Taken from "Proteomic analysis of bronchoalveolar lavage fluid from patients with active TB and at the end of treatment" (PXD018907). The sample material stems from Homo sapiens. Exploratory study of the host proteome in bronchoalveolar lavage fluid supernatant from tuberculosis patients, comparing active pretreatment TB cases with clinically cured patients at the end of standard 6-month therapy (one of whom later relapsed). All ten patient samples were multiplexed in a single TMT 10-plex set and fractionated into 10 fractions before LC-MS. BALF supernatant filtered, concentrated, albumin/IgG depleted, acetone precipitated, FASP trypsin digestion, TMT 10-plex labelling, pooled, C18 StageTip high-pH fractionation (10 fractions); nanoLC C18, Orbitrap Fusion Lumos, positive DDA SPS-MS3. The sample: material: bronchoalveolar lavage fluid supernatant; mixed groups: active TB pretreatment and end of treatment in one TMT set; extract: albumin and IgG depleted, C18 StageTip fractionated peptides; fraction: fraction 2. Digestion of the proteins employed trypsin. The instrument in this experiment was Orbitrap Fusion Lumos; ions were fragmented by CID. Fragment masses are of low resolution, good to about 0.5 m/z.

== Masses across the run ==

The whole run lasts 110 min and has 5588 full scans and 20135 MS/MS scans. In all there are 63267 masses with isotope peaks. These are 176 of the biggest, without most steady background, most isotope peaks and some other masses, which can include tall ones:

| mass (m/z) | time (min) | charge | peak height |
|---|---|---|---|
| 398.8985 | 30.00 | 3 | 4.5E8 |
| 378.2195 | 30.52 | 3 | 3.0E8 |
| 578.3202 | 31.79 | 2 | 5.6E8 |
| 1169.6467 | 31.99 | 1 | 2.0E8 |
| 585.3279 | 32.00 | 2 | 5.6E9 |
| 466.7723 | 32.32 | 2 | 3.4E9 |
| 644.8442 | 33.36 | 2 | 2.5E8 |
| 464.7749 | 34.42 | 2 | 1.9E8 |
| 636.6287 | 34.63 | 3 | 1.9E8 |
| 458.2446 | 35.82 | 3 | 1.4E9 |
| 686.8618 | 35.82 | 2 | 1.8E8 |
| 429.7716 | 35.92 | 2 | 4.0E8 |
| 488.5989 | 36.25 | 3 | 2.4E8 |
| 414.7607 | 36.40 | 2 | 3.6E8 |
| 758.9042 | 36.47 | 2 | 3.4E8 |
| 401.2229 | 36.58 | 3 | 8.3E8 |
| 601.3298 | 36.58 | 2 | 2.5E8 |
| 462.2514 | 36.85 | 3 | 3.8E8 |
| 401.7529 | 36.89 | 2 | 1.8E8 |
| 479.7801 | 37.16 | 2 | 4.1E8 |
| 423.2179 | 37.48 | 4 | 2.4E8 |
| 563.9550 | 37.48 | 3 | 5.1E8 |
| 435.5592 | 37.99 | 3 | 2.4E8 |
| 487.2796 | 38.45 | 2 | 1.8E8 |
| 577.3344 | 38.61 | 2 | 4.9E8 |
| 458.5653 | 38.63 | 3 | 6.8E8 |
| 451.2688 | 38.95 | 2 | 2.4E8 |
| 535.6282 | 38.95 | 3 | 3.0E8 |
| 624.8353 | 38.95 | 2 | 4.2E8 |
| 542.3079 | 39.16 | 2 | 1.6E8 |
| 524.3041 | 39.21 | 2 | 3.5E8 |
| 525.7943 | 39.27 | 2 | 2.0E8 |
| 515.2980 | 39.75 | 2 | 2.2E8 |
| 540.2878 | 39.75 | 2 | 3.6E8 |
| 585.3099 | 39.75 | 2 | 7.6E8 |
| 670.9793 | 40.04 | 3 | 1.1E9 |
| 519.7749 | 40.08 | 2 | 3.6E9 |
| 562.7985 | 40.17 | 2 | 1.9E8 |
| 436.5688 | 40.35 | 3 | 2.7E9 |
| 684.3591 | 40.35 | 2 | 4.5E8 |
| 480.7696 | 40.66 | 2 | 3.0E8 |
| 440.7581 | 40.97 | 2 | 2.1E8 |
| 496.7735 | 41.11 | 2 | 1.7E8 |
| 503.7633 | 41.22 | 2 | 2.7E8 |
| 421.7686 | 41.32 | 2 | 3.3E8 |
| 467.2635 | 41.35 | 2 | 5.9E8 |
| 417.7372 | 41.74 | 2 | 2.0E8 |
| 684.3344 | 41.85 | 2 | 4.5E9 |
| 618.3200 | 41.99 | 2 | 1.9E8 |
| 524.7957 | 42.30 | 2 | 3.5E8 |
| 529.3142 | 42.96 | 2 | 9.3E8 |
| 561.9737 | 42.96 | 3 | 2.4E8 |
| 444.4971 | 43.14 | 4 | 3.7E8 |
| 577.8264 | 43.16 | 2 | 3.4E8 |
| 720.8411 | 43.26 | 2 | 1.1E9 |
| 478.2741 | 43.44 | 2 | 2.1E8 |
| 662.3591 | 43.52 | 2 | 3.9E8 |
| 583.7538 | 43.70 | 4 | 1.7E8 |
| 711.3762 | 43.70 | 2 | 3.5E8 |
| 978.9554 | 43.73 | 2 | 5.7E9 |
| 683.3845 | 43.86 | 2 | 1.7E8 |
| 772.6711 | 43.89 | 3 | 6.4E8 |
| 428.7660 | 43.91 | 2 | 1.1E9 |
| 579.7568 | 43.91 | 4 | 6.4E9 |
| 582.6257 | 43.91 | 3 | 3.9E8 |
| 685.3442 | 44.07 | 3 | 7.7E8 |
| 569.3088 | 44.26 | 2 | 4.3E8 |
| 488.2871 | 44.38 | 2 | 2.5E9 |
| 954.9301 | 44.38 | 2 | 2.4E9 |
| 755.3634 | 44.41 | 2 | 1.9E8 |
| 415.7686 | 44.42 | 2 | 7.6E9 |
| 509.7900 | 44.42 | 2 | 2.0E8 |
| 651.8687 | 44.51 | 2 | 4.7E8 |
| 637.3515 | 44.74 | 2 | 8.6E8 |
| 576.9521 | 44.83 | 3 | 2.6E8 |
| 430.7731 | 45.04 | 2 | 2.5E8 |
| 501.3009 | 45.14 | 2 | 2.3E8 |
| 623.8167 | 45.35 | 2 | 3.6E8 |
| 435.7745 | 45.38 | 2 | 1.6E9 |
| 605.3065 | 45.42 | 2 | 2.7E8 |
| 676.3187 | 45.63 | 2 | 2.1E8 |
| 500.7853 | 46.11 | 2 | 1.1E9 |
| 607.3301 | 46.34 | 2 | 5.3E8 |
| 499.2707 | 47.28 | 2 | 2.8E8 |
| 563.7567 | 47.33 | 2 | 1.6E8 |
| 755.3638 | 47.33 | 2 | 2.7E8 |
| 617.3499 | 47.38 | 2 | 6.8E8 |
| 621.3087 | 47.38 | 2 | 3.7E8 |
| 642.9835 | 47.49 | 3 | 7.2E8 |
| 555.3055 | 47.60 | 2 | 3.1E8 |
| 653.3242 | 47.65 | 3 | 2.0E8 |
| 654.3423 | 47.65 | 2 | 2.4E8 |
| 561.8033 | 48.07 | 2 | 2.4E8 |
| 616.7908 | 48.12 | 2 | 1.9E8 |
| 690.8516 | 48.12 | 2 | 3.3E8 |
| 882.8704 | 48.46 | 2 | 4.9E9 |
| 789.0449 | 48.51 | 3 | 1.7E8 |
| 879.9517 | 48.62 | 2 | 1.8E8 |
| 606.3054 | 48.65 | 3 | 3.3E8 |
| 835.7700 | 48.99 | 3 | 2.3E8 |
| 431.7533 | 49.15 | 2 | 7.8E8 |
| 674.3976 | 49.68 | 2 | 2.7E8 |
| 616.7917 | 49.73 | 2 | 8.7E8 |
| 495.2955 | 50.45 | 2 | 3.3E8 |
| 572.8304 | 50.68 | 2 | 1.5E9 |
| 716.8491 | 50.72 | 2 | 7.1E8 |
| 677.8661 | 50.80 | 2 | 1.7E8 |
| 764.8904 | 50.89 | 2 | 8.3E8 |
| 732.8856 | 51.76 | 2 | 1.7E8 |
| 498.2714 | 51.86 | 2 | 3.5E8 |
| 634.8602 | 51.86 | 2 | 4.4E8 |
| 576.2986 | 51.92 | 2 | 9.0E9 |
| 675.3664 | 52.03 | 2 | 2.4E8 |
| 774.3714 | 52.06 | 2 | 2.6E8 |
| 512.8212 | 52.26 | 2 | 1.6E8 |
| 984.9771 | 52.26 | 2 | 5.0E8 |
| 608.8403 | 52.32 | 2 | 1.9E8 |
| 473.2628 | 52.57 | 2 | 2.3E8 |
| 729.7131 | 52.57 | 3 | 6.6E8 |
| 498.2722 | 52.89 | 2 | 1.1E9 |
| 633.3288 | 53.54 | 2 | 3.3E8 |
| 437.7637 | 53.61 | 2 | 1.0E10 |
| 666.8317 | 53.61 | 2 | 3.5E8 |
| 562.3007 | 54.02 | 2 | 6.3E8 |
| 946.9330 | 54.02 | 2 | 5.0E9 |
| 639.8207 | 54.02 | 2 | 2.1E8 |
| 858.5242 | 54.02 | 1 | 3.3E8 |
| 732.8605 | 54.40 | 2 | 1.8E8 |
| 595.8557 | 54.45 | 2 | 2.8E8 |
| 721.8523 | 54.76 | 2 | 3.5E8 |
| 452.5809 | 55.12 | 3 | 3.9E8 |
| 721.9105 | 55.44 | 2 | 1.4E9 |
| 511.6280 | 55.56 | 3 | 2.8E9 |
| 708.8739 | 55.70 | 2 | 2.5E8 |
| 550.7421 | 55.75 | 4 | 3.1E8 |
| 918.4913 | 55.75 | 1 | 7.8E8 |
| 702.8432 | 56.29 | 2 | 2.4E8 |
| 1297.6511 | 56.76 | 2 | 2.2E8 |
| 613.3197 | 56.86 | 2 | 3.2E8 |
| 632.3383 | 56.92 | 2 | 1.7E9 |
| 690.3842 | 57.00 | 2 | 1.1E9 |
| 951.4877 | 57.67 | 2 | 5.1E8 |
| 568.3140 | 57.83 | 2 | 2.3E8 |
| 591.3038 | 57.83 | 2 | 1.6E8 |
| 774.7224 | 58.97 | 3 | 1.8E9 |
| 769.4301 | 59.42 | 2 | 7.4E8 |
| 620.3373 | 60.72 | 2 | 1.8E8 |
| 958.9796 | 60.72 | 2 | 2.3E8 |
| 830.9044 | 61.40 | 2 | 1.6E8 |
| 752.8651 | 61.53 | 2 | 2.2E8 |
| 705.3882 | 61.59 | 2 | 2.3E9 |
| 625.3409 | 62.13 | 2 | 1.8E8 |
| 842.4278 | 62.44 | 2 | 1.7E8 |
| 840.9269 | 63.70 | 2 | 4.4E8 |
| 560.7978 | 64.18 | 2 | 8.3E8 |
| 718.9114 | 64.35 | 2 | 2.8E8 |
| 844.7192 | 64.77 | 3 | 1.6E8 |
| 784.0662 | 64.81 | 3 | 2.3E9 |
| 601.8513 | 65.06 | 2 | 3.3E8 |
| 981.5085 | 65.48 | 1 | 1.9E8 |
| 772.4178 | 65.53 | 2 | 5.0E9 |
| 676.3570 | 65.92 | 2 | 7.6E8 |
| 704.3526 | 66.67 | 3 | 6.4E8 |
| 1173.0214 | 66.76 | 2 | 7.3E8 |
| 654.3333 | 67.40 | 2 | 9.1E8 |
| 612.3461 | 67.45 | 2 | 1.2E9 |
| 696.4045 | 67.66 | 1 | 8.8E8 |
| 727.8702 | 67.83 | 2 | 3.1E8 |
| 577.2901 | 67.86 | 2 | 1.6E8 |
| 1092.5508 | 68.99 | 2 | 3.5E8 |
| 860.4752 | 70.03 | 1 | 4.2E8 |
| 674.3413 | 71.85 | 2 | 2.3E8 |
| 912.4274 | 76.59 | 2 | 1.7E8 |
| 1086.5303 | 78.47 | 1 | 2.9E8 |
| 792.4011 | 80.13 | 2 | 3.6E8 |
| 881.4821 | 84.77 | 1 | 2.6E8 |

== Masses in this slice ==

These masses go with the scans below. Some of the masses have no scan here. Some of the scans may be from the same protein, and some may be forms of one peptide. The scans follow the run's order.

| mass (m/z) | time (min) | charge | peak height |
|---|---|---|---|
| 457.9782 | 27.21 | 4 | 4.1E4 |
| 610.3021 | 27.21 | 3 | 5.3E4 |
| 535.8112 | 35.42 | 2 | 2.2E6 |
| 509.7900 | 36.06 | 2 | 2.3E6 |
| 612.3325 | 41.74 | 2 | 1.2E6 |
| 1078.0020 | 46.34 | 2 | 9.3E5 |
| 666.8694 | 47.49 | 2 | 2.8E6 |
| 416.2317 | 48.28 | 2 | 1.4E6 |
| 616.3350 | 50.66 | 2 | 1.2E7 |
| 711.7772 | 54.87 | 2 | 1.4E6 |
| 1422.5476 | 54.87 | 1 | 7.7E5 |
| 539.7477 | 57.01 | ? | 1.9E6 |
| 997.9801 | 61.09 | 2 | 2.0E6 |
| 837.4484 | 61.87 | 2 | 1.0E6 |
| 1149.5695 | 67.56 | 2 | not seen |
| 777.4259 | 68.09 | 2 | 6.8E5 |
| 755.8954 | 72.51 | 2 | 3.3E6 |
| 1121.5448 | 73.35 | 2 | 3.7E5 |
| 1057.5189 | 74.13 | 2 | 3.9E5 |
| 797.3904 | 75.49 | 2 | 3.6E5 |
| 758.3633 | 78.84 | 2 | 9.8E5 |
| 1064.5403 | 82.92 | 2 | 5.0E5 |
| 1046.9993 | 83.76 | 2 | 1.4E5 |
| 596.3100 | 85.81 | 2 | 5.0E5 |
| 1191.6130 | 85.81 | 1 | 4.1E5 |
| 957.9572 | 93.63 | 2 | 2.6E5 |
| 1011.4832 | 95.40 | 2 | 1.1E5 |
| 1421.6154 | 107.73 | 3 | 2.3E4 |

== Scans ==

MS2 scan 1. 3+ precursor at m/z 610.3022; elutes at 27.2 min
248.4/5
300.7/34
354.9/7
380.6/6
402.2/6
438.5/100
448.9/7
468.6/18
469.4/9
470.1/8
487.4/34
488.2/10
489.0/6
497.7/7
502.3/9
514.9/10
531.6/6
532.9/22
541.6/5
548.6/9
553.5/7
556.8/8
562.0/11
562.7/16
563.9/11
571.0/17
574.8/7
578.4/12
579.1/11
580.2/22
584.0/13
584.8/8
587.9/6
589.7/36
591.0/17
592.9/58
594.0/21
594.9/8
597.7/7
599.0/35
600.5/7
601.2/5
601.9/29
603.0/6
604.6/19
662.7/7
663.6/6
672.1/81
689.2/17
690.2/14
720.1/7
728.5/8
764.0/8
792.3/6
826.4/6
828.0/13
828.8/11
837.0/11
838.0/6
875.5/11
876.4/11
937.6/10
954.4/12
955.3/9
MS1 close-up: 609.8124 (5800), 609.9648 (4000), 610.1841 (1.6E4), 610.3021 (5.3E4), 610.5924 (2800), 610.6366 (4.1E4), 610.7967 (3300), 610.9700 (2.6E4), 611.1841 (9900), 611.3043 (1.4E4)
Matched peaks: 487.4 (y4), 689.2 (y6 +SD), 826.4 (y7 +H), 954.4 (y8 +Q), 600.5 (b3 +(tmt)-RVD), 300.7 (b3++), 875.5 (b5 +C(cam)D), 438.5 (b5++), 502.3 (b6++ +Q), 571.0 (b7++ +H), 672.1 (b9++ +SD), 728.5 (b10++ +I), 764.0 (b11++ +A), 828.0 (b12++ +Q), 470.1 (y4-NH3), 604.6 (precursor-H2O+++), 488.2 (y4 13C)
Top hit: (tmt)-RVDC(cam)DQHSDIAQR [99%]
From: Endoplasmic reticulum resident protein 44 (ERP44, Q9BS26)

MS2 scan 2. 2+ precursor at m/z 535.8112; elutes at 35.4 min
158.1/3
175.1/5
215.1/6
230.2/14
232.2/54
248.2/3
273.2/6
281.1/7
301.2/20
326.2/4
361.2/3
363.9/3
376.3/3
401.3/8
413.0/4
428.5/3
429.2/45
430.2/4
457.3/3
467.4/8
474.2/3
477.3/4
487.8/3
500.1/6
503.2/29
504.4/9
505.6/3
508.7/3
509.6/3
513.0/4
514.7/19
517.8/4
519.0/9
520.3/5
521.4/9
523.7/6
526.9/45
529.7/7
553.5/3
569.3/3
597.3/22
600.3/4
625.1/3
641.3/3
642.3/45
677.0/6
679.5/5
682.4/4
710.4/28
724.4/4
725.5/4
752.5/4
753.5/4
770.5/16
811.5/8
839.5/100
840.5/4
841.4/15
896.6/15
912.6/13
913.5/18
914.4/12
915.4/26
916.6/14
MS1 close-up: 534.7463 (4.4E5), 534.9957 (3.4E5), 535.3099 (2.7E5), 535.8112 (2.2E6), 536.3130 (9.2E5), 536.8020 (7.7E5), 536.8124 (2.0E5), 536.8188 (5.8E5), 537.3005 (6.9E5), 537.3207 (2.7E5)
Matched peaks: 175.1 (y1 +R), 232.2 (y2 +G), 361.2 (y3 +E), 474.2 (y4 +L), 642.3 (y6 +PA), 770.5 (y7 +Q), 301.2 (b1 +(tmt)-A), 429.2 (b2 +Q), 597.3 (b4 +PA), 710.4 (b5 +L), 839.5 (b6 +E), 896.6 (b7 +G), 158.1 (y1-NH3), 457.3 (y4-NH3), 752.5 (y7-H2O), 401.3 (a2), 811.5 (a6), 526.9 (precursor-H2O++), 430.2 (b2 13C), 840.5 (b6 13C)
Top hit: (tmt)-AQPALEGR [99%]
From: Complement decay-accelerating factor (CD55, P08174)

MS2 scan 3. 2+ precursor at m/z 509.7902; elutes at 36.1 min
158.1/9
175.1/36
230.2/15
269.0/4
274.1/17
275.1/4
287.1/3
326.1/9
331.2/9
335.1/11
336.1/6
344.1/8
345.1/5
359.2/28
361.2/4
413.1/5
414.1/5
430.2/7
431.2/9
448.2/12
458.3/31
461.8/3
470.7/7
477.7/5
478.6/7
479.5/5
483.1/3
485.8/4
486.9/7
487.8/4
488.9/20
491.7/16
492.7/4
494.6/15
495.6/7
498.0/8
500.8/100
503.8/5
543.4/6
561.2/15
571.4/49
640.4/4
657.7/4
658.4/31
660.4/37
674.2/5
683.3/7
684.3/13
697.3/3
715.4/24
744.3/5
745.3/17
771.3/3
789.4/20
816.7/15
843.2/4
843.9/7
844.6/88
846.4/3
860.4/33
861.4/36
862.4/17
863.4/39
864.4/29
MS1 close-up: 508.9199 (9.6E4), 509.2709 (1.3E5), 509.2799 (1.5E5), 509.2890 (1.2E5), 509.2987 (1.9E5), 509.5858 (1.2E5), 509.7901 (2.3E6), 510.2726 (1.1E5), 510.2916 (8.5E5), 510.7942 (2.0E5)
Matched peaks: 175.1 (y1 +R), 361.2 (y3 +GE), 448.2 (y4 +S), 561.2 (y5 +I), 660.4 (y6 +V), 359.2 (b1 +(tmt)-E), 458.3 (b2 +V), 571.4 (b3 +I), 658.4 (b4 +S), 715.4 (b5 +G), 158.1 (y1-NH3), 287.1 (y2-NH3), 344.1 (y3-NH3), 431.2 (y4-NH3), 640.4 (b4-H2O), 331.2 (a1), 543.4 (a3), 500.8 (precursor-H2O++)
Top hit: (tmt)-EVISGER [99%]
From: Alpha-actinin-1 (ACTN1, P12814) (or a close relative)

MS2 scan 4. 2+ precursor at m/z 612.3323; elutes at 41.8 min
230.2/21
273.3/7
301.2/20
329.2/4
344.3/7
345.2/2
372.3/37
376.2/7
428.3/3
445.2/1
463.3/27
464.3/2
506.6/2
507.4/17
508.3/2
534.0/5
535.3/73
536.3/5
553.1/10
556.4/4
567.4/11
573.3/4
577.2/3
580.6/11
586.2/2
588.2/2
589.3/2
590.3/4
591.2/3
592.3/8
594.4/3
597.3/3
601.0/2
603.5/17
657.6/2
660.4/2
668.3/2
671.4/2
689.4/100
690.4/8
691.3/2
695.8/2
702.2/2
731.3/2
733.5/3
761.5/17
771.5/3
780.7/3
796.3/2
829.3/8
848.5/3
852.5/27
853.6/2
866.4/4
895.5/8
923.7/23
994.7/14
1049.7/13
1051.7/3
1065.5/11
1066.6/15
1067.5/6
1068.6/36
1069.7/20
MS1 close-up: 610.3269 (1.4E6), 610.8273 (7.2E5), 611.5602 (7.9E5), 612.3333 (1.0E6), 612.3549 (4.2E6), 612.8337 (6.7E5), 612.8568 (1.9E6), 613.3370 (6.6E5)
Matched peaks: 567.4 (y4), 895.5 (y7 +VQT), 329.2 (b1 +(tmt)-V), 428.3 (b2 +V), 556.4 (b3 +Q), 657.6 (b4 +T), 771.5 (b5 +N), 1049.7 (b7 +YD), 273.3 (y2-NH3), 301.2 (a1), 603.5 (precursor-H2O++)
Top hit: (tmt)-VVQTNYDR [80%]; none of these [20%]
From: Acid ceramidase (ASAH1, Q13510), if the peptide is right

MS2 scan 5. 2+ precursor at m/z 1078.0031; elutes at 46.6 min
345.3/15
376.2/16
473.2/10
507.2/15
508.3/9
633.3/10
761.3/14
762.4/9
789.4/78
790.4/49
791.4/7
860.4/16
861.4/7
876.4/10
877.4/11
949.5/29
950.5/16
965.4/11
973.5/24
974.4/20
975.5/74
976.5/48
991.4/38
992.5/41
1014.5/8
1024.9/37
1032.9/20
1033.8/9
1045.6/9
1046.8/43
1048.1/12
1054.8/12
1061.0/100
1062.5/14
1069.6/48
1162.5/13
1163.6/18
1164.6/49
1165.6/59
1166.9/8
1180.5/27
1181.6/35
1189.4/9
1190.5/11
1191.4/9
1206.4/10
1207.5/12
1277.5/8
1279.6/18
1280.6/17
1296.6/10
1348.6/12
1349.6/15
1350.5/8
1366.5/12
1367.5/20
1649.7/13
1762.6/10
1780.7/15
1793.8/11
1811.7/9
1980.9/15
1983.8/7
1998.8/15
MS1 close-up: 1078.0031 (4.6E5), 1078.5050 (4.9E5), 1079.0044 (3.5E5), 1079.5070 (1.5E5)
Matched peaks: 376.2 (y1 +K(tmt)), 965.4 (y6), 1180.5 (y8 +SQ), 345.3 (b1 +(tmt)-D), 473.2 (b2 +Q), 633.3 (b3 +C(cam)), 761.3 (b4 +Q), 860.4 (b5 +V), 975.5 (b6 +D), 1062.5 (b7 +S), 1190.5 (b8 +Q), 1163.6 (y8-NH3), 1277.5 (y9-H2O), 1793.8 (y13-NH3), 1045.6 (b7-NH3), 1762.6 (b13-NH3), 1162.5 (y8-H2O or a8), 762.4 (b4 13C), 861.4 (b5 13C), 976.5 (b6 13C), 1191.4 (b8 13C)
Top hit: (tmt)-DQC(cam)QVDSQC(cam)PGQM(ox)K(tmt) [80%]; (tmt)-DQC(cam)QVDSQC(cam)P(ox)GQMK(tmt) [15%]
Localization is not certain.
From: WAP four-disulfide core domain protein 2 (WFDC2, Q14508)

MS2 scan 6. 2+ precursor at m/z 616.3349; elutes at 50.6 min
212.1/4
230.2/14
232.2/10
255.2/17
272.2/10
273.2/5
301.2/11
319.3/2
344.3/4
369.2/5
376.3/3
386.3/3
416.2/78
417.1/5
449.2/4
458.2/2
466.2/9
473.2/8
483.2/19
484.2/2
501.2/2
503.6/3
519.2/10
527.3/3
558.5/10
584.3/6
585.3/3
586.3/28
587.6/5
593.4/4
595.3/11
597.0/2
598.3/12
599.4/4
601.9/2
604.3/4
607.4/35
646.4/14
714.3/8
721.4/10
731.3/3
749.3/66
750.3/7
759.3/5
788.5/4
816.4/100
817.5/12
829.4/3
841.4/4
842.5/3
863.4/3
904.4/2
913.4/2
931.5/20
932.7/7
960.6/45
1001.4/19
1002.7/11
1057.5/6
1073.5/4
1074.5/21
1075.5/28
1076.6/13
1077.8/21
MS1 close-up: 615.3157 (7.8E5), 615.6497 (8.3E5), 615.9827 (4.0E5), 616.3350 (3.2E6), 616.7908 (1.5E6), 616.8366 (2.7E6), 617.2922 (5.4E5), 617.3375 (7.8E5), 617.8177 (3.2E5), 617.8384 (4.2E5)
Matched peaks: 272.2 (y2 +PR), 386.3 (y3 +N), 483.2 (y4 +P), 646.4 (y5 +Y), 816.4 (y7 +GL), 931.5 (y8 +D), 301.2 (b1 +(tmt)-A), 416.2 (b2 +D), 473.2 (b3 +G), 586.3 (b4 +L), 749.3 (b5 +Y), 960.6 (b7 +PN), 1057.5 (b8 +P), 255.2 (y2-NH3), 369.2 (y3-NH3), 913.4 (y8-H2O), 731.3 (b5-H2O), 721.4 (a5), 466.2 (y4-NH3 or y8++), 607.4 (precursor-H2O++), 417.1 (b2 13C), 484.2 (y4 13C), 750.3 (b5 13C), 817.5 (y7 13C)
Top hit: (tmt)-ADGLYPNPR [99%]
From: Chitotriosidase-1 (CHIT1, Q13231)

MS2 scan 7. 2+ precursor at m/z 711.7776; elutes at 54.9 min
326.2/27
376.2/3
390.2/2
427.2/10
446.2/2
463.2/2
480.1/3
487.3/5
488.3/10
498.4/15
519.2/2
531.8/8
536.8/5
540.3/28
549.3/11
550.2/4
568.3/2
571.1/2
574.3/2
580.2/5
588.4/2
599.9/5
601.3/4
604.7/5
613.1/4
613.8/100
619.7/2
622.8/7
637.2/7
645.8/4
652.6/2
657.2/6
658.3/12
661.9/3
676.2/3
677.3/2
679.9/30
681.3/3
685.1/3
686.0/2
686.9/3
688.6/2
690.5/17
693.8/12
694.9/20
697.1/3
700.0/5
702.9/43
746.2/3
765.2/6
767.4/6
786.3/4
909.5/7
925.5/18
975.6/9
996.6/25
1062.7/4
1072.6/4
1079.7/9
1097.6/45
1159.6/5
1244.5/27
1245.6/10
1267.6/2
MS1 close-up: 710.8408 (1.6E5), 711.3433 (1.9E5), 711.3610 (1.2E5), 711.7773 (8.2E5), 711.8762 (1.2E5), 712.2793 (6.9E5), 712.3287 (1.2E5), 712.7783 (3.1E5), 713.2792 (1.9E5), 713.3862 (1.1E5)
Matched peaks: 326.2 (y2 +FC(cam)), 427.2 (y3 +T), 498.4 (y4 +A), 658.3 (y5 +C(cam)), 786.3 (y7 +AG), 390.2 (b1 +(tmt)-C(cam)), 637.2 (b3 +C(cam)S), 765.2 (b5 +AG), 925.5 (b6 +C(cam)), 996.6 (b7 +A), 1097.6 (b8 +T), 1244.5 (b9 +F), 690.5 (b4-H2O), 702.9 (precursor-H2O++), 1245.6 (b9 13C)
Top hit: (tmt)-C(cam)C(cam)SAGC(cam)ATFC(cam) [99%]
From: WAP four-disulfide core domain protein 2 (WFDC2, Q14508)

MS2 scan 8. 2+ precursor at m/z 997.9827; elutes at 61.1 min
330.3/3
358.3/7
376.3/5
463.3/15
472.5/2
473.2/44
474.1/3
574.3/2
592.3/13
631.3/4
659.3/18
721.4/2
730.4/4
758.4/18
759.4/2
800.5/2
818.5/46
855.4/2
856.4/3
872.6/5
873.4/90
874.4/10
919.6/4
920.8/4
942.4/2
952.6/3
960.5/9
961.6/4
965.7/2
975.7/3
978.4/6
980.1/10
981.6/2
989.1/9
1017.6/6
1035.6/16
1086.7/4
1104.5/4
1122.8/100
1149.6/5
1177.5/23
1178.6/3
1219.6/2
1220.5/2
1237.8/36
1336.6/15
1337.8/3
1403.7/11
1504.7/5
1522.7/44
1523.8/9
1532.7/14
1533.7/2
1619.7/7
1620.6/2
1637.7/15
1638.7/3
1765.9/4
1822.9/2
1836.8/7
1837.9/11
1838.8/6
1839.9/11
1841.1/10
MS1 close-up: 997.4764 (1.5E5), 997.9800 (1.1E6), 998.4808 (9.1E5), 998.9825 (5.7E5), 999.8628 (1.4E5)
Matched peaks: 376.3 (y1 +K(tmt)), 463.3 (y2 +S), 592.3 (y3 +E), 721.4 (y4 +E), 818.5 (y5 +P), 978.4 (y6 +C(cam)), 1035.6 (y7 +G), 1122.8 (y8 +S), 1237.8 (y9 +D), 1336.6 (y10 +V), 1522.7 (y11 +W), 1637.7 (y12 +D), 473.2 (b2 +(tmt)-QD), 659.3 (b3 +W), 758.4 (b4 +V), 873.4 (b5 +D), 960.5 (b6 +S), 1177.5 (b8 +GC(cam)), 1403.7 (b10 +PE), 1532.7 (b11 +E), 574.3 (y3-H2O), 800.5 (y5-H2O), 1104.5 (y8-H2O), 1219.6 (y9-H2O), 1220.5 (y9-NH3), 855.4 (b5-H2O), 856.4 (b5-NH3), 942.4 (b6-H2O), 330.3 (a1), 631.3 (a3), 730.4 (a4), 1149.6 (a8), 989.1 (precursor-H2O++), 474.1 (b2 13C), 759.4 (b4 13C), 874.4 (b5 13C), 1178.6 (b8 13C), 1337.8 (y10 13C), 1523.8 (y11 13C), 1533.7 (b11 13C), 1638.7 (y12 13C)
Top hit: (tmt)-QDWVDSGC(cam)PEESK(tmt) [99%]
From: Plexin domain-containing protein 2 (PLXDC2, Q6UX71)

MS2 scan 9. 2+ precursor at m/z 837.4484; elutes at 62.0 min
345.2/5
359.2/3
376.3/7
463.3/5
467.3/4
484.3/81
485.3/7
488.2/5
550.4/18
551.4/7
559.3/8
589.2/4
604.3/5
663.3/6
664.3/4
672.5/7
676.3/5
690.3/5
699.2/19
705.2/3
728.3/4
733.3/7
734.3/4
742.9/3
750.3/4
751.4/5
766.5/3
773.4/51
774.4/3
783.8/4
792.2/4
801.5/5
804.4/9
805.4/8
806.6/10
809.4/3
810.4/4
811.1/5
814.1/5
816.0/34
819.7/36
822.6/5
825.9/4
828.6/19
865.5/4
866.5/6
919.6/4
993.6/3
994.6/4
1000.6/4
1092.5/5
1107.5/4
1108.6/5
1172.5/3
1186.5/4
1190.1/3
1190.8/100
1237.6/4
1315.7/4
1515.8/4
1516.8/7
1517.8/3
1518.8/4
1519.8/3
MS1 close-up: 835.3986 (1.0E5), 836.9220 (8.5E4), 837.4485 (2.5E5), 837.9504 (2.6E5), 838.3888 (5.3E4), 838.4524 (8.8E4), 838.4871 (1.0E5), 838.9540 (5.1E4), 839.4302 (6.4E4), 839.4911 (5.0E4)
Matched peaks: 376.3 (y1 +K(tmt)), 463.3 (y2 +S), 550.4 (y3 +S), 663.3 (y4 +I), 1000.6 (y7 +EHA), 1186.5 (y8 +W), 1315.7 (y9 +E), 488.2 (b2 +(tmt)-EE), 993.6 (b6-H2O), 828.6 (precursor-H2O++), 551.4 (y3 13C)
Top hit: (tmt)-EEWEHAISSK(tmt) [90%]
From: E3 ubiquitin-protein ligase MYCBP2 (MYCBP2, O75592)

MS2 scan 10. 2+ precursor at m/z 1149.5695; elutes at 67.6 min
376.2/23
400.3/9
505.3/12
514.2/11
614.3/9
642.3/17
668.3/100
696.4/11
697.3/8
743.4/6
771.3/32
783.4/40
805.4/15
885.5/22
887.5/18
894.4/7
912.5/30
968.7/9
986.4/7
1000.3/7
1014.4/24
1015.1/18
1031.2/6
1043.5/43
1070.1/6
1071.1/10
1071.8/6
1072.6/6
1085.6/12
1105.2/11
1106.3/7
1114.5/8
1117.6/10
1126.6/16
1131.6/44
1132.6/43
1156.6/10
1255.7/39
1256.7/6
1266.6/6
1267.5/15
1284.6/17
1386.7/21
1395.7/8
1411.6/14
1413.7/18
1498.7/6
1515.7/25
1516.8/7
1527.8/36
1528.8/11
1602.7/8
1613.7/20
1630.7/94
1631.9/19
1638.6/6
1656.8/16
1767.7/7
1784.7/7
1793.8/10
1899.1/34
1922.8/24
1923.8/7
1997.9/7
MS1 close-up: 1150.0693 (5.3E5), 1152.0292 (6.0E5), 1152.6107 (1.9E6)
Matched peaks: 376.2 (y1 +K(tmt)), 505.3 (y2 +E), 668.3 (y3 +Y), 783.4 (y4 +D), 912.5 (y5 +E), 1043.5 (y6 +M), 1156.6 (y7 +L), 1284.6 (y8 +Q), 1413.7 (y9 +E), 1527.8 (y10 +N), 1656.8 (y11 +E), 1784.7 (y12 +Q), 1899.1 (y13 +N), 1997.9 (y14 +V), 400.3 (b2 +(tmt)-AV), 514.2 (b3 +N), 642.3 (b4 +Q), 771.3 (b5 +E), 885.5 (b6 +N), 1014.4 (b7 +E), 1255.7 (b9 +QL), 1386.7 (b10 +M), 1515.7 (b11 +E), 1630.7 (b12 +D), 1793.8 (b13 +Y), 1922.8 (b14 +E), 894.4 (y5-H2O), 1266.6 (y8-H2O), 1267.5 (y8-NH3), 1395.7 (y9-H2O), 1638.6 (y11-H2O), 1767.7 (y12-NH3), 1498.7 (b11-NH3), 1613.7 (b12-NH3), 614.3 (a4), 743.4 (a5), 986.4 (a7), 1114.5 (a8), 1256.7 (b9 13C), 1516.8 (b11 13C), 1528.8 (y10 13C), 1631.9 (b12 13C), 1923.8 (b14 13C)
Top hit: (tmt)-AVNQENEQLMEDYEK(tmt) [99%]
From: Alpha-actinin-1 (ACTN1, P12814)

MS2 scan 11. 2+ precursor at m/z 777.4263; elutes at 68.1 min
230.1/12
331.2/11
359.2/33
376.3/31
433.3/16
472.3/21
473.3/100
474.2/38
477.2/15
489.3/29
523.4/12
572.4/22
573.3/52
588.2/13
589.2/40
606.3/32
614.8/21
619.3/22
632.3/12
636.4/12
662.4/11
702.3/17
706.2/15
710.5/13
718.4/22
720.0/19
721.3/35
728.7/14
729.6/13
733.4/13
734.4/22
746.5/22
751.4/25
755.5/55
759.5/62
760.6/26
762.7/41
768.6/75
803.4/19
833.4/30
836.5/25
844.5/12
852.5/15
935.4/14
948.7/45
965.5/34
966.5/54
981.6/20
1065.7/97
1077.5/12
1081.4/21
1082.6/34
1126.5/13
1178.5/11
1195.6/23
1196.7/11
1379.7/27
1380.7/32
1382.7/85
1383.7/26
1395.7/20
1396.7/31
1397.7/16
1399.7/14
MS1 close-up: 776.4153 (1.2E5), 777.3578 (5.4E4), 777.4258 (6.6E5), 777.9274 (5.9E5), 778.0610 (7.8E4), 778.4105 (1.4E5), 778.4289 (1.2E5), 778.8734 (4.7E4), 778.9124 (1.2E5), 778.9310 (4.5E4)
Matched peaks: 376.3 (y1 +K(tmt)), 477.2 (y2 +T), 606.3 (y3 +E), 721.3 (y4 +D), 836.5 (y5 +D), 935.4 (y6 +V), 1082.6 (y7 +F), 1195.6 (y8 +I), 359.2 (b1 +(tmt)-E), 472.3 (b2 +I), 619.3 (b3 +F), 718.4 (b4 +V), 833.4 (b5 +D), 1077.5 (b7 +DE), 1178.5 (b8 +T), 331.2 (a1), 768.6 (precursor-H2O++), 1196.7 (y8 13C)
Top hit: (tmt)-EIFVDDETK(tmt) [99%]
From: Spliceosome RNA helicase DDX39B (DDX39B, Q13838)

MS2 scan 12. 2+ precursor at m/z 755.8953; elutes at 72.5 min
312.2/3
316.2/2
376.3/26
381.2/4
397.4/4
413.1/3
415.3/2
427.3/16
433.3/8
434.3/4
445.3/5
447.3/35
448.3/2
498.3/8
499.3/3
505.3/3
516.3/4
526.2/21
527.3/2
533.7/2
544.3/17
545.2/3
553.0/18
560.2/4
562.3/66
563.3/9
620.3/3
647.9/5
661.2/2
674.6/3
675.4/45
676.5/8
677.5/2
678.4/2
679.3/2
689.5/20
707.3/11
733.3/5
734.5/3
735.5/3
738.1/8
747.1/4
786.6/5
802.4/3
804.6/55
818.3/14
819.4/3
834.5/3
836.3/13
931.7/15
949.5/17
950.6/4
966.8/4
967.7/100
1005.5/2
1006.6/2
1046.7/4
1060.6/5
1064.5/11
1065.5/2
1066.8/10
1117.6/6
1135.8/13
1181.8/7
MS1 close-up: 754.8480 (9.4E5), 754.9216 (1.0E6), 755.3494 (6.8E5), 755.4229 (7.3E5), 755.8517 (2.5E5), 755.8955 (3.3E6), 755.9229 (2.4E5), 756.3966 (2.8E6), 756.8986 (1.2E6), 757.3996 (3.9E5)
Matched peaks: 376.3 (y1 +K(tmt)), 447.3 (y2 +A), 562.3 (y3 +D), 675.4 (y4 +L), 804.6 (y5 +E), 967.7 (y6 +Y), 1066.8 (y7 +V), 1181.8 (y8 +D), 647.9 (y9++ +L), 445.3 (b4), 544.3 (b5 +V), 707.3 (b6 +Y), 836.3 (b7 +E), 949.5 (b8 +L), 1064.5 (b9 +D), 1135.8 (b10 +A), 786.6 (y5-H2O), 312.2 (b3-H2O), 427.3 (b4-H2O), 526.2 (b5-H2O), 689.5 (b6-H2O), 818.3 (b7-H2O), 1117.6 (b10-H2O), 516.3 (a5), 679.3 (a6), 448.3 (y2 13C), 527.3 (b5-H2O 13C), 545.2 (b5 13C), 563.3 (y3 13C), 676.5 (y4 13C), 819.4 (b7-H2O 13C), 1065.5 (b9 13C)
Top hit: ESLDVYELDAK(tmt) [99%]
From: Acid ceramidase (ASAH1, Q13510)

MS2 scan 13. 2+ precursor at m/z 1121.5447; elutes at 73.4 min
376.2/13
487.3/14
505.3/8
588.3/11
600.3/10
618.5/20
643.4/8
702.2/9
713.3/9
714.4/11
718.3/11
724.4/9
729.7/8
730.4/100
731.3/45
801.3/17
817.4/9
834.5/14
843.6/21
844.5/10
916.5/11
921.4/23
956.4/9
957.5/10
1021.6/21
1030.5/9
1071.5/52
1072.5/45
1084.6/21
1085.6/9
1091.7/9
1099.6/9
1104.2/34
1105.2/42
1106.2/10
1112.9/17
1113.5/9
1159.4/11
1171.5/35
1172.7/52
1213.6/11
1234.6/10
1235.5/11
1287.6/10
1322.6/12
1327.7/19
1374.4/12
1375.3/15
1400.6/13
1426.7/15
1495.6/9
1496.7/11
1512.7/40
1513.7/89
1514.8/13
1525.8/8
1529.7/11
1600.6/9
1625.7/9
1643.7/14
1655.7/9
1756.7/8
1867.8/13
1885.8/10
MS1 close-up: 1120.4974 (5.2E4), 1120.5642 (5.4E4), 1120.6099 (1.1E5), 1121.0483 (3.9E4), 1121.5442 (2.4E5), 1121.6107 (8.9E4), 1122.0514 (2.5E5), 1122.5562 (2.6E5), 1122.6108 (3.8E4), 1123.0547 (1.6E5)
Matched peaks: 643.4 (y6), 730.4 (y7 +S), 1171.5 (y10 +YYD), 487.3 (b2 +(tmt)-QE), 600.3 (b3 +L), 714.4 (b4 +N), 956.4 (b6 +EL), 1071.5 (b7 +D), 1234.6 (b8 +Y), 1512.7 (b10 +YD), 713.3 (y7-NH3), 1625.7 (y14-NH3), 1867.8 (y16-NH3), 1495.6 (b10-NH3), 731.3 (y7 13C), 1072.5 (b7 13C), 1496.7 (b10-NH3 13C)
Top hit: (tmt)-QELNELDYYDSPSVNAR [99%]
From: Alpha-actinin-1 (ACTN1, P12814)

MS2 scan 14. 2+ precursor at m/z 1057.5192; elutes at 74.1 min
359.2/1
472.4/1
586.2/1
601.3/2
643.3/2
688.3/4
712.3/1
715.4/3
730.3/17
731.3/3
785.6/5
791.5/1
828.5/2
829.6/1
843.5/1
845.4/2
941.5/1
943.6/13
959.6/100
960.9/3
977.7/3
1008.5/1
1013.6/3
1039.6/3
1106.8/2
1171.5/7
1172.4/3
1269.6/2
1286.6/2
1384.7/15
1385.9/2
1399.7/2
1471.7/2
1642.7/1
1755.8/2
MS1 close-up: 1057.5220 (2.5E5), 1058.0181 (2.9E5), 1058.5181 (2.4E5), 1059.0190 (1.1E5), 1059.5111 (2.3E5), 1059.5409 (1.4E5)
Relative to scan 13, the neutral mass is about 128.05 Da lighter. Shared peaks include that scan's y6, y7 and y10. Shifted by that mass: that scan's b2 to 359.2 (b1 here), b3 to 472.4 (b2 here), b6 to 828.5 (b5 here), b7 to 943.6 (b6 here), b10 to 1384.7 (b9 here).
Matched peaks: 643.3 (y6), 730.3 (y7 +S), 845.4 (y8 +D), 1008.5 (y9 +Y), 1171.5 (y10 +Y), 1286.6 (y11 +D), 1399.7 (y12 +L), 1642.7 (y14 +NE), 359.2 (b1 +(tmt)-E), 472.4 (b2 +L), 715.4 (b4 +NE), 828.5 (b5 +L), 943.6 (b6 +D), 1384.7 (b9 +YYD), 1471.7 (b10 +S), 731.3 (y7 13C), 829.6 (b5 13C), 1172.4 (y10 13C), 1385.9 (b9 13C)
Top hit: (tmt)-ELNELDYYDSPSVNAR [99%]
From: Alpha-actinin-1 (ACTN1, P12814)

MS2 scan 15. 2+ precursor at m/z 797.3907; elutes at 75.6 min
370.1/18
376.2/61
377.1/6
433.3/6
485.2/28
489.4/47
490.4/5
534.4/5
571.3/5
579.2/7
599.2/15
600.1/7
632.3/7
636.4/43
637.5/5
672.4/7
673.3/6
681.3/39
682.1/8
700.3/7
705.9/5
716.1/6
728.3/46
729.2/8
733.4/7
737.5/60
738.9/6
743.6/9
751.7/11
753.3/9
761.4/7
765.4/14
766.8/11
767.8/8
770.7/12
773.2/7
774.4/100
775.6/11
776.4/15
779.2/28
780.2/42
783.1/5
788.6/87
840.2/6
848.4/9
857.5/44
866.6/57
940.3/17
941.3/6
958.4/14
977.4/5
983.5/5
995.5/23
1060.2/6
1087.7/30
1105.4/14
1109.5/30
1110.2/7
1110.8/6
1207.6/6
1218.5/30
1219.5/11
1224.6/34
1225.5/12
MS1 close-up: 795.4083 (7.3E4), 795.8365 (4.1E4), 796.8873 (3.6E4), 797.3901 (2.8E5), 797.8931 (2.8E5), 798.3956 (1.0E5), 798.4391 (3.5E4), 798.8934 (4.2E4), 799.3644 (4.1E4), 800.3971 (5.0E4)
Matched peaks: 376.2 (y1 +K(tmt)), 636.4 (y3 +ME), 866.6 (y5 +DD), 995.5 (y6 +E), 1109.5 (y7 +N), 485.2 (b4), 599.2 (b5 +N), 728.3 (b6 +E), 958.4 (b8 +DD), 1218.5 (b10 +ME), 733.4 (y4-H2O), 848.4 (y5-H2O), 977.4 (y6-H2O), 940.3 (b8-H2O), 571.3 (a5), 700.3 (a6), 788.6 (precursor-H2O++), 377.1 (y1 13C), 600.1 (b5 13C), 637.5 (y3 13C), 729.2 (b6 13C), 1219.5 (b10 13C)
Top hit: RNTLNEDDMEK(tmt) [99%]
From: HEAT repeat-containing protein 5B (HEATR5B, Q9P2D3)

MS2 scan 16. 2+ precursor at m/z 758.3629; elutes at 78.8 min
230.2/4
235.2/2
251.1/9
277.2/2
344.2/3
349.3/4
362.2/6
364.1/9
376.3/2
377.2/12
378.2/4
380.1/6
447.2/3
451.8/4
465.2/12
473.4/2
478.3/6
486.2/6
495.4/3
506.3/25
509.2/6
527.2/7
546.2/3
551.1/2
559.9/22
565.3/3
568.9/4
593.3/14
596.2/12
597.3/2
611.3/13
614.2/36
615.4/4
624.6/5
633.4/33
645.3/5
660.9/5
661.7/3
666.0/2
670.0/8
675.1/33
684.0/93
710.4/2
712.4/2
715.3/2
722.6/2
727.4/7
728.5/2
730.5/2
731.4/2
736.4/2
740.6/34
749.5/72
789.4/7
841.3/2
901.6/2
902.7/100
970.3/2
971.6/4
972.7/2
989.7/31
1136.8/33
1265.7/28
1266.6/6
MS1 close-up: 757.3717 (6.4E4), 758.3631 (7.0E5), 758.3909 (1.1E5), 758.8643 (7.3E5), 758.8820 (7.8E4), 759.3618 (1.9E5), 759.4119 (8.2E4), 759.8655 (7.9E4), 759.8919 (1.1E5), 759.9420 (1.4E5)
Matched peaks: 251.1 (y2 +TM), 380.1 (y3 +E), 527.2 (y4 +F), 614.2 (y5 +S), 727.4 (y6 +I), 841.3 (y7 +N), 546.2 (b3 +(tmt)-TSQ), 675.1 (b4 +E), 789.4 (b5 +N), 902.7 (b6 +I), 989.7 (b7 +S), 1136.8 (b8 +F), 1265.7 (b9 +E), 362.2 (y3-H2O), 509.2 (y4-H2O), 596.2 (y5-H2O), 971.6 (b7-H2O), 749.5 (precursor-H2O++), 597.3 (y5-H2O 13C), 615.4 (y5 13C), 728.5 (y6 13C), 972.7 (b7-H2O 13C), 1266.6 (b9 13C)
Top hit: (tmt)-TSQENISFETM [99%]
From: Acid ceramidase (ASAH1, Q13510)

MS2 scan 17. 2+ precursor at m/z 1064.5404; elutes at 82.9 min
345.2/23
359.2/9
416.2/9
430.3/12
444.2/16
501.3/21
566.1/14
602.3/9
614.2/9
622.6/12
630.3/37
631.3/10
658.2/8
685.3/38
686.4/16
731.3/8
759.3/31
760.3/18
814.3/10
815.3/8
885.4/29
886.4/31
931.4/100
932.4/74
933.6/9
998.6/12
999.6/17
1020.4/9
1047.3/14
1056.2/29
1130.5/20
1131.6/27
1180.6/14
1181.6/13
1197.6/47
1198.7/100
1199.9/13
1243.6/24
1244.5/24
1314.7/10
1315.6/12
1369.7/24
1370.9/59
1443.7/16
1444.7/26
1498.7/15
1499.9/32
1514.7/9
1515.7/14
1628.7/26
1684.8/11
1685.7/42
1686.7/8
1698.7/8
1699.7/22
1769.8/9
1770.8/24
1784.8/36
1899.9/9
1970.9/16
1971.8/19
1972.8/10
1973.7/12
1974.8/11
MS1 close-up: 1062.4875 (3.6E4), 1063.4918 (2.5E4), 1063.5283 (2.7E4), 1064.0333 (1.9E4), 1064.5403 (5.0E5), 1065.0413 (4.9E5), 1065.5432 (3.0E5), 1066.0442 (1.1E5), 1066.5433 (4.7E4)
Matched peaks: 359.2 (y3 +PSR), 430.3 (y4 +A), 614.2 (y6 +LA), 685.3 (y7 +A), 885.4 (y9 +AE), 998.6 (y10 +I), 1197.6 (y12 +QA), 1369.7 (y14 +GD), 1498.7 (y15 +E), 1684.8 (y17 +GE), 345.2 (b1 +(tmt)-D), 444.2 (b2 +V), 630.3 (b4 +GE), 759.3 (b5 +E), 931.4 (b7 +GD), 1130.5 (b9 +QA), 1243.6 (b10 +I), 1314.7 (b11 +A), 1443.7 (b12 +E), 1514.7 (b13 +A), 1698.7 (b15 +LA), 1769.8 (b16 +A), 1180.6 (y12-NH3), 416.2 (a2), 602.3 (a4), 731.3 (a5), 501.3 (y5 or b3), 814.3 (y8 or y16++), 631.3 (b4 13C), 686.4 (y7 13C), 760.3 (b5 13C), 932.4 (b7 13C)
Top hit: (tmt)-DVGEEGDQAIAEALAAPSR [99%]
From: Glutathione synthetase (GSS, P48637)

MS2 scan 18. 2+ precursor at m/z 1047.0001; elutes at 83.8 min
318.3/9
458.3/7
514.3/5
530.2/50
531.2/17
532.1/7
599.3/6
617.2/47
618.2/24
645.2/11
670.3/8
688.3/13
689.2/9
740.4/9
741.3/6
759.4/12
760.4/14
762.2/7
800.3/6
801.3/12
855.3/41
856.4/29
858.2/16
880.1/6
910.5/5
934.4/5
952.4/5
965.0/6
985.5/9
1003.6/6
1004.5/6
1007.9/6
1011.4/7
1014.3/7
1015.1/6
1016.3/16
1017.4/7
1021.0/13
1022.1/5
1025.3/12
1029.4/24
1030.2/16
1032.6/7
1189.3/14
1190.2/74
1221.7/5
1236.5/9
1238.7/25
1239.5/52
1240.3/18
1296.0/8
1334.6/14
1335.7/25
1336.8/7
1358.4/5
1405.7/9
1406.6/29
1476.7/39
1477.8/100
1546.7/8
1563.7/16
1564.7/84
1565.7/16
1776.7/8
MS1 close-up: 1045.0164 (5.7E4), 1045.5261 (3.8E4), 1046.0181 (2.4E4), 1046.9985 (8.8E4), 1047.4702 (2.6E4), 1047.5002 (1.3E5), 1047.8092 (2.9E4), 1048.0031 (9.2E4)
Matched peaks: 318.3 (y3 +PTT), 530.2 (y5 +PD), 617.2 (y6 +S), 688.3 (y7 +A), 759.4 (y8 +A), 858.2 (y9 +V), 1238.7 (y13), 740.4 (b4), 855.3 (b5 +D), 952.4 (b6 +P), 1334.6 (b10), 1405.7 (b11 +A), 1476.7 (b12 +A), 1563.7 (b13 +S), 599.3 (y6-H2O), 670.3 (y7-H2O), 1221.7 (y13-NH3), 1335.7 (y14-H2O), 1406.6 (y15-H2O), 934.4 (b6-H2O), 1546.7 (b13-NH3), 531.2 (y5 13C), 618.2 (y6 13C), 856.4 (b5 13C), 1336.8 (y14-H2O 13C)
Top hit: (tmt)-YFEADPPGQ(deam)VAASPDPTT [95%]
From: 5-hydroxymethyl-dUMP N-hydrolase (DNPH1, O43598)

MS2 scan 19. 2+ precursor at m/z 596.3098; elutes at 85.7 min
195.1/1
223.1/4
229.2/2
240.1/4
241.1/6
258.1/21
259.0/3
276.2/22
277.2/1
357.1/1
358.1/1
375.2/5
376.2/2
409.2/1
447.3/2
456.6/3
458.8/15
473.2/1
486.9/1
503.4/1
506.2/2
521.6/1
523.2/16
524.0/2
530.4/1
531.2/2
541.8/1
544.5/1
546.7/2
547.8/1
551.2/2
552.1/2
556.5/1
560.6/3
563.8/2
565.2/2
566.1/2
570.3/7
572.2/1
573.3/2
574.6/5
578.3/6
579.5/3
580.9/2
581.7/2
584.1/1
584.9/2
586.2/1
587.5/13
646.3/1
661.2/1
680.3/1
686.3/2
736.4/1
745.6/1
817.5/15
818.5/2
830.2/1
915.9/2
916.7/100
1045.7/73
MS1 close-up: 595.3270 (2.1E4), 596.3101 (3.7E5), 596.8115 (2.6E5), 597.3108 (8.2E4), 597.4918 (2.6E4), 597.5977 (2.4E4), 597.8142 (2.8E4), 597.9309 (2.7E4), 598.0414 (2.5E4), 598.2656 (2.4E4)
Matched peaks: 276.2 (y2 +EQ), 375.2 (y3 +V), 456.6 (b2 +(tmt)-II), 817.5 (b5 +DDM), 916.7 (b6 +V), 1045.7 (b7 +E), 258.1 (y2-H2O), 587.5 (precursor-H2O++), 818.5 (b5 13C)
Top hit: (tmt)-IIDDMVEQ [98%]
From: Mucin-7 (MUC7, Q8TAX7)

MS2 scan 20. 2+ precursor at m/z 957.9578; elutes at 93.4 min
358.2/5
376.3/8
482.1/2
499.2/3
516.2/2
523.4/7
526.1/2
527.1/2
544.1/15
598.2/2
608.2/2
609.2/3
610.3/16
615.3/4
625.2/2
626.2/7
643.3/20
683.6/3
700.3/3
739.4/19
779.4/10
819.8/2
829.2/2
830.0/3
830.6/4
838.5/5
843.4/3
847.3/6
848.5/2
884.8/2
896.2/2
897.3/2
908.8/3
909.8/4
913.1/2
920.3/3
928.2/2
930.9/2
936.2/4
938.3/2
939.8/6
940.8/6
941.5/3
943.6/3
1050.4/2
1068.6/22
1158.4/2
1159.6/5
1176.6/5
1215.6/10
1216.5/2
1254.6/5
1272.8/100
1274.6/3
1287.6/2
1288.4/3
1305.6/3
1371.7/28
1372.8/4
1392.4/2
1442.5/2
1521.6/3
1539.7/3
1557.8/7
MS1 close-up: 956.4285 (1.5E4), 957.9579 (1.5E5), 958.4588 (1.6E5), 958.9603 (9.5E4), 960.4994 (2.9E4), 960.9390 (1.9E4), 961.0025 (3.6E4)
Matched peaks: 376.3 (y1 +K(tmt)), 523.4 (y2 +F), 610.3 (y3 +S), 739.4 (y4 +E), 838.5 (y5 +V), 1068.6 (y7 +DD), 1215.6 (y8 +F), 1272.8 (y9 +G), 1371.7 (y10 +V), 1557.8 (y11 +W), 779.4 (y11++), 358.2 (b3 +DNQ), 544.1 (b4 +W), 643.3 (b5 +V), 700.3 (b6 +G), 847.3 (b7 +F), 1176.6 (b10 +DDV), 1305.6 (b11 +E), 1392.4 (b12 +S), 1539.7 (b13 +F), 1254.6 (y9-H2O), 626.2 (b5-NH3), 1159.6 (b10-NH3), 1287.6 (b11-H2O), 1288.4 (b11-NH3), 1521.6 (b13-H2O), 615.3 (a5), 848.5 (b7 13C), 1216.5 (y8 13C), 1372.8 (y10 13C)
Top hit: DNQWVGFDDVESFK(tmt) [99%]
From: Chitotriosidase-1 (CHIT1, Q13231)

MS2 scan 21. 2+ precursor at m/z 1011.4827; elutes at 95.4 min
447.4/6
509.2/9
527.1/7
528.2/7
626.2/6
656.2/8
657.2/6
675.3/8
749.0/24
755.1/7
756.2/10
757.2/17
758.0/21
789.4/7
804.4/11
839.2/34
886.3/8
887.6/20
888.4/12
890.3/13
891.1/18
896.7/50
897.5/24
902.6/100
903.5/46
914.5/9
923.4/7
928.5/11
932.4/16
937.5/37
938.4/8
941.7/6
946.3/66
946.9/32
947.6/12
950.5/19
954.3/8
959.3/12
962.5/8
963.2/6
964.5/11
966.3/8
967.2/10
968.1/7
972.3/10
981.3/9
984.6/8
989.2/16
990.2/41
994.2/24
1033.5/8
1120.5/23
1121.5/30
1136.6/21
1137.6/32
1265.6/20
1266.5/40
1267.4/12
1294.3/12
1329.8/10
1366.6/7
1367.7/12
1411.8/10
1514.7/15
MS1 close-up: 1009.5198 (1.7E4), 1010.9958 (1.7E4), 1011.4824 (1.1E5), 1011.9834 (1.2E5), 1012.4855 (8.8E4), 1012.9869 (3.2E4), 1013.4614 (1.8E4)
Compared with scan 16, this peptide measures about 506.24 Da heavier. Shared peaks include scan 16's b4, b5, b6, b8 and b9. Shifted by that mass: scan 16's y2 to 757.2 (y6 here), y3 to 886.3 (y7 here), y4 to 1033.5 (y8 here), y5 to 1120.5 (y9 here).
Matched peaks: 509.2 (y4), 656.2 (y5 +M(ox)), 757.2 (y6 +T), 886.3 (y7 +E), 1033.5 (y8 +F), 1120.5 (y9 +S), 675.3 (b4), 789.4 (b5 +N), 902.6 (b6 +I), 1136.6 (b8 +SF), 1265.6 (b9 +E), 1366.6 (b10 +T), 903.5 (b6 13C)
Top hit: (tmt)-TSQENISFETM(ox)YDVL [99%]
From: Acid ceramidase (ASAH1, Q13510)

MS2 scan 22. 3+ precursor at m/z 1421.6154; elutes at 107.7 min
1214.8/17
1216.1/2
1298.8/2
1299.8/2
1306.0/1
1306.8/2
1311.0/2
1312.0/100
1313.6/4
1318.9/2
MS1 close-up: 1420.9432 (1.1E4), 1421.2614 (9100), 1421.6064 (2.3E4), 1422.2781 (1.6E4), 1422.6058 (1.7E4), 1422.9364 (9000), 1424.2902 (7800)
Matched peaks: no assignments
Top hit: no peptide assigned

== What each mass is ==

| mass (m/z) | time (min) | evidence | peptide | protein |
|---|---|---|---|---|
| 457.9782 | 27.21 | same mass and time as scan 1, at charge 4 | (tmt)-RVDC(cam)DQHSDIAQR | ERP44 |
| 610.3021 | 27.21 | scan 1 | (tmt)-RVDC(cam)DQHSDIAQR | ERP44 |
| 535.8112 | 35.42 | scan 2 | (tmt)-AQPALEGR | CD55 |
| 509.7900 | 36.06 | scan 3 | (tmt)-EVISGER | ACTN1 (or a close relative) |
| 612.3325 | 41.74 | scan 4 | (tmt)-VVQTNYDR (uncertain) | ASAH1, if the peptide is right |
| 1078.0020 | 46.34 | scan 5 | (tmt)-DQC(cam)QVDSQC(cam)PGQM(ox)K(tmt) (site uncertain) | WFDC2 |
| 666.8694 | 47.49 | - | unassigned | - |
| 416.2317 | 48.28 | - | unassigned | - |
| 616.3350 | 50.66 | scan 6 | (tmt)-ADGLYPNPR | CHIT1 |
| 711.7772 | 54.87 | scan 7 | (tmt)-C(cam)C(cam)SAGC(cam)ATFC(cam) | WFDC2 |
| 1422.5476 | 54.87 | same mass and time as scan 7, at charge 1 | (tmt)-C(cam)C(cam)SAGC(cam)ATFC(cam) | WFDC2 |
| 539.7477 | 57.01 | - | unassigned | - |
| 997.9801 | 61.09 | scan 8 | (tmt)-QDWVDSGC(cam)PEESK(tmt) | PLXDC2 |
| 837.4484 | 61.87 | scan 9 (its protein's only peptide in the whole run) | (tmt)-EEWEHAISSK(tmt) | MYCBP2 (rests on one peptide) |
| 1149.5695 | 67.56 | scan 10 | (tmt)-AVNQENEQLMEDYEK(tmt) | ACTN1 |
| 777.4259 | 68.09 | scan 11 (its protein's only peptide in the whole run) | (tmt)-EIFVDDETK(tmt) | DDX39B (rests on one peptide) |
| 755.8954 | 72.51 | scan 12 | ESLDVYELDAK(tmt) | ASAH1 |
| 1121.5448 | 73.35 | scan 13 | (tmt)-QELNELDYYDSPSVNAR | ACTN1 |
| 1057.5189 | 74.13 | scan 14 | (tmt)-ELNELDYYDSPSVNAR | ACTN1 |
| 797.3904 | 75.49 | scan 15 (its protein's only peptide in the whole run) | RNTLNEDDMEK(tmt) | HEATR5B (rests on one peptide) |
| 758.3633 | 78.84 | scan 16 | (tmt)-TSQENISFETM | ASAH1 |
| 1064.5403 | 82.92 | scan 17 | (tmt)-DVGEEGDQAIAEALAAPSR | GSS |
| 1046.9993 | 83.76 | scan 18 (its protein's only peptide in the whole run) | (tmt)-YFEADPPGQ(deam)VAASPDPTT | DNPH1 (rests on one peptide) |
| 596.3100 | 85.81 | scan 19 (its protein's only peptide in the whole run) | (tmt)-IIDDMVEQ | MUC7 (rests on one peptide) |
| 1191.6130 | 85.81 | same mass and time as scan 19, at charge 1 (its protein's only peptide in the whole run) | (tmt)-IIDDMVEQ | MUC7 (rests on one peptide) |
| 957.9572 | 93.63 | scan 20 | DNQWVGFDDVESFK(tmt) | CHIT1 |
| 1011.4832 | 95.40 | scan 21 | (tmt)-TSQENISFETM(ox)YDVL | ASAH1 |
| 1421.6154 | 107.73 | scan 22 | unassigned | - |

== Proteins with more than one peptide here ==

- Scans 3, 10, 13 and 14: 4 peptides of Alpha-actinin-1 (ACTN1, P12814). These scans cover residues 70-76, 267-281 and 459-475 of its 892 residues. 1 of the peptides could also come from a close relative.
- Scans 5 and 7: 2 peptides of WAP four-disulfide core domain protein 2 (WFDC2, Q14508). These scans cover residues 61-70 and 95-108 of its 124 residues.
- Scans 6 and 20: 2 peptides of Chitotriosidase-1 (CHIT1, Q13231). These scans cover residues 328-341 and 424-432 of its 466 residues.
- Scans 12, 16 and 21: 3 peptides of Acid ceramidase (ASAH1, Q13510). These scans cover residues 300-310 and 344-358 of its 395 residues. Scan 4 may belong here too.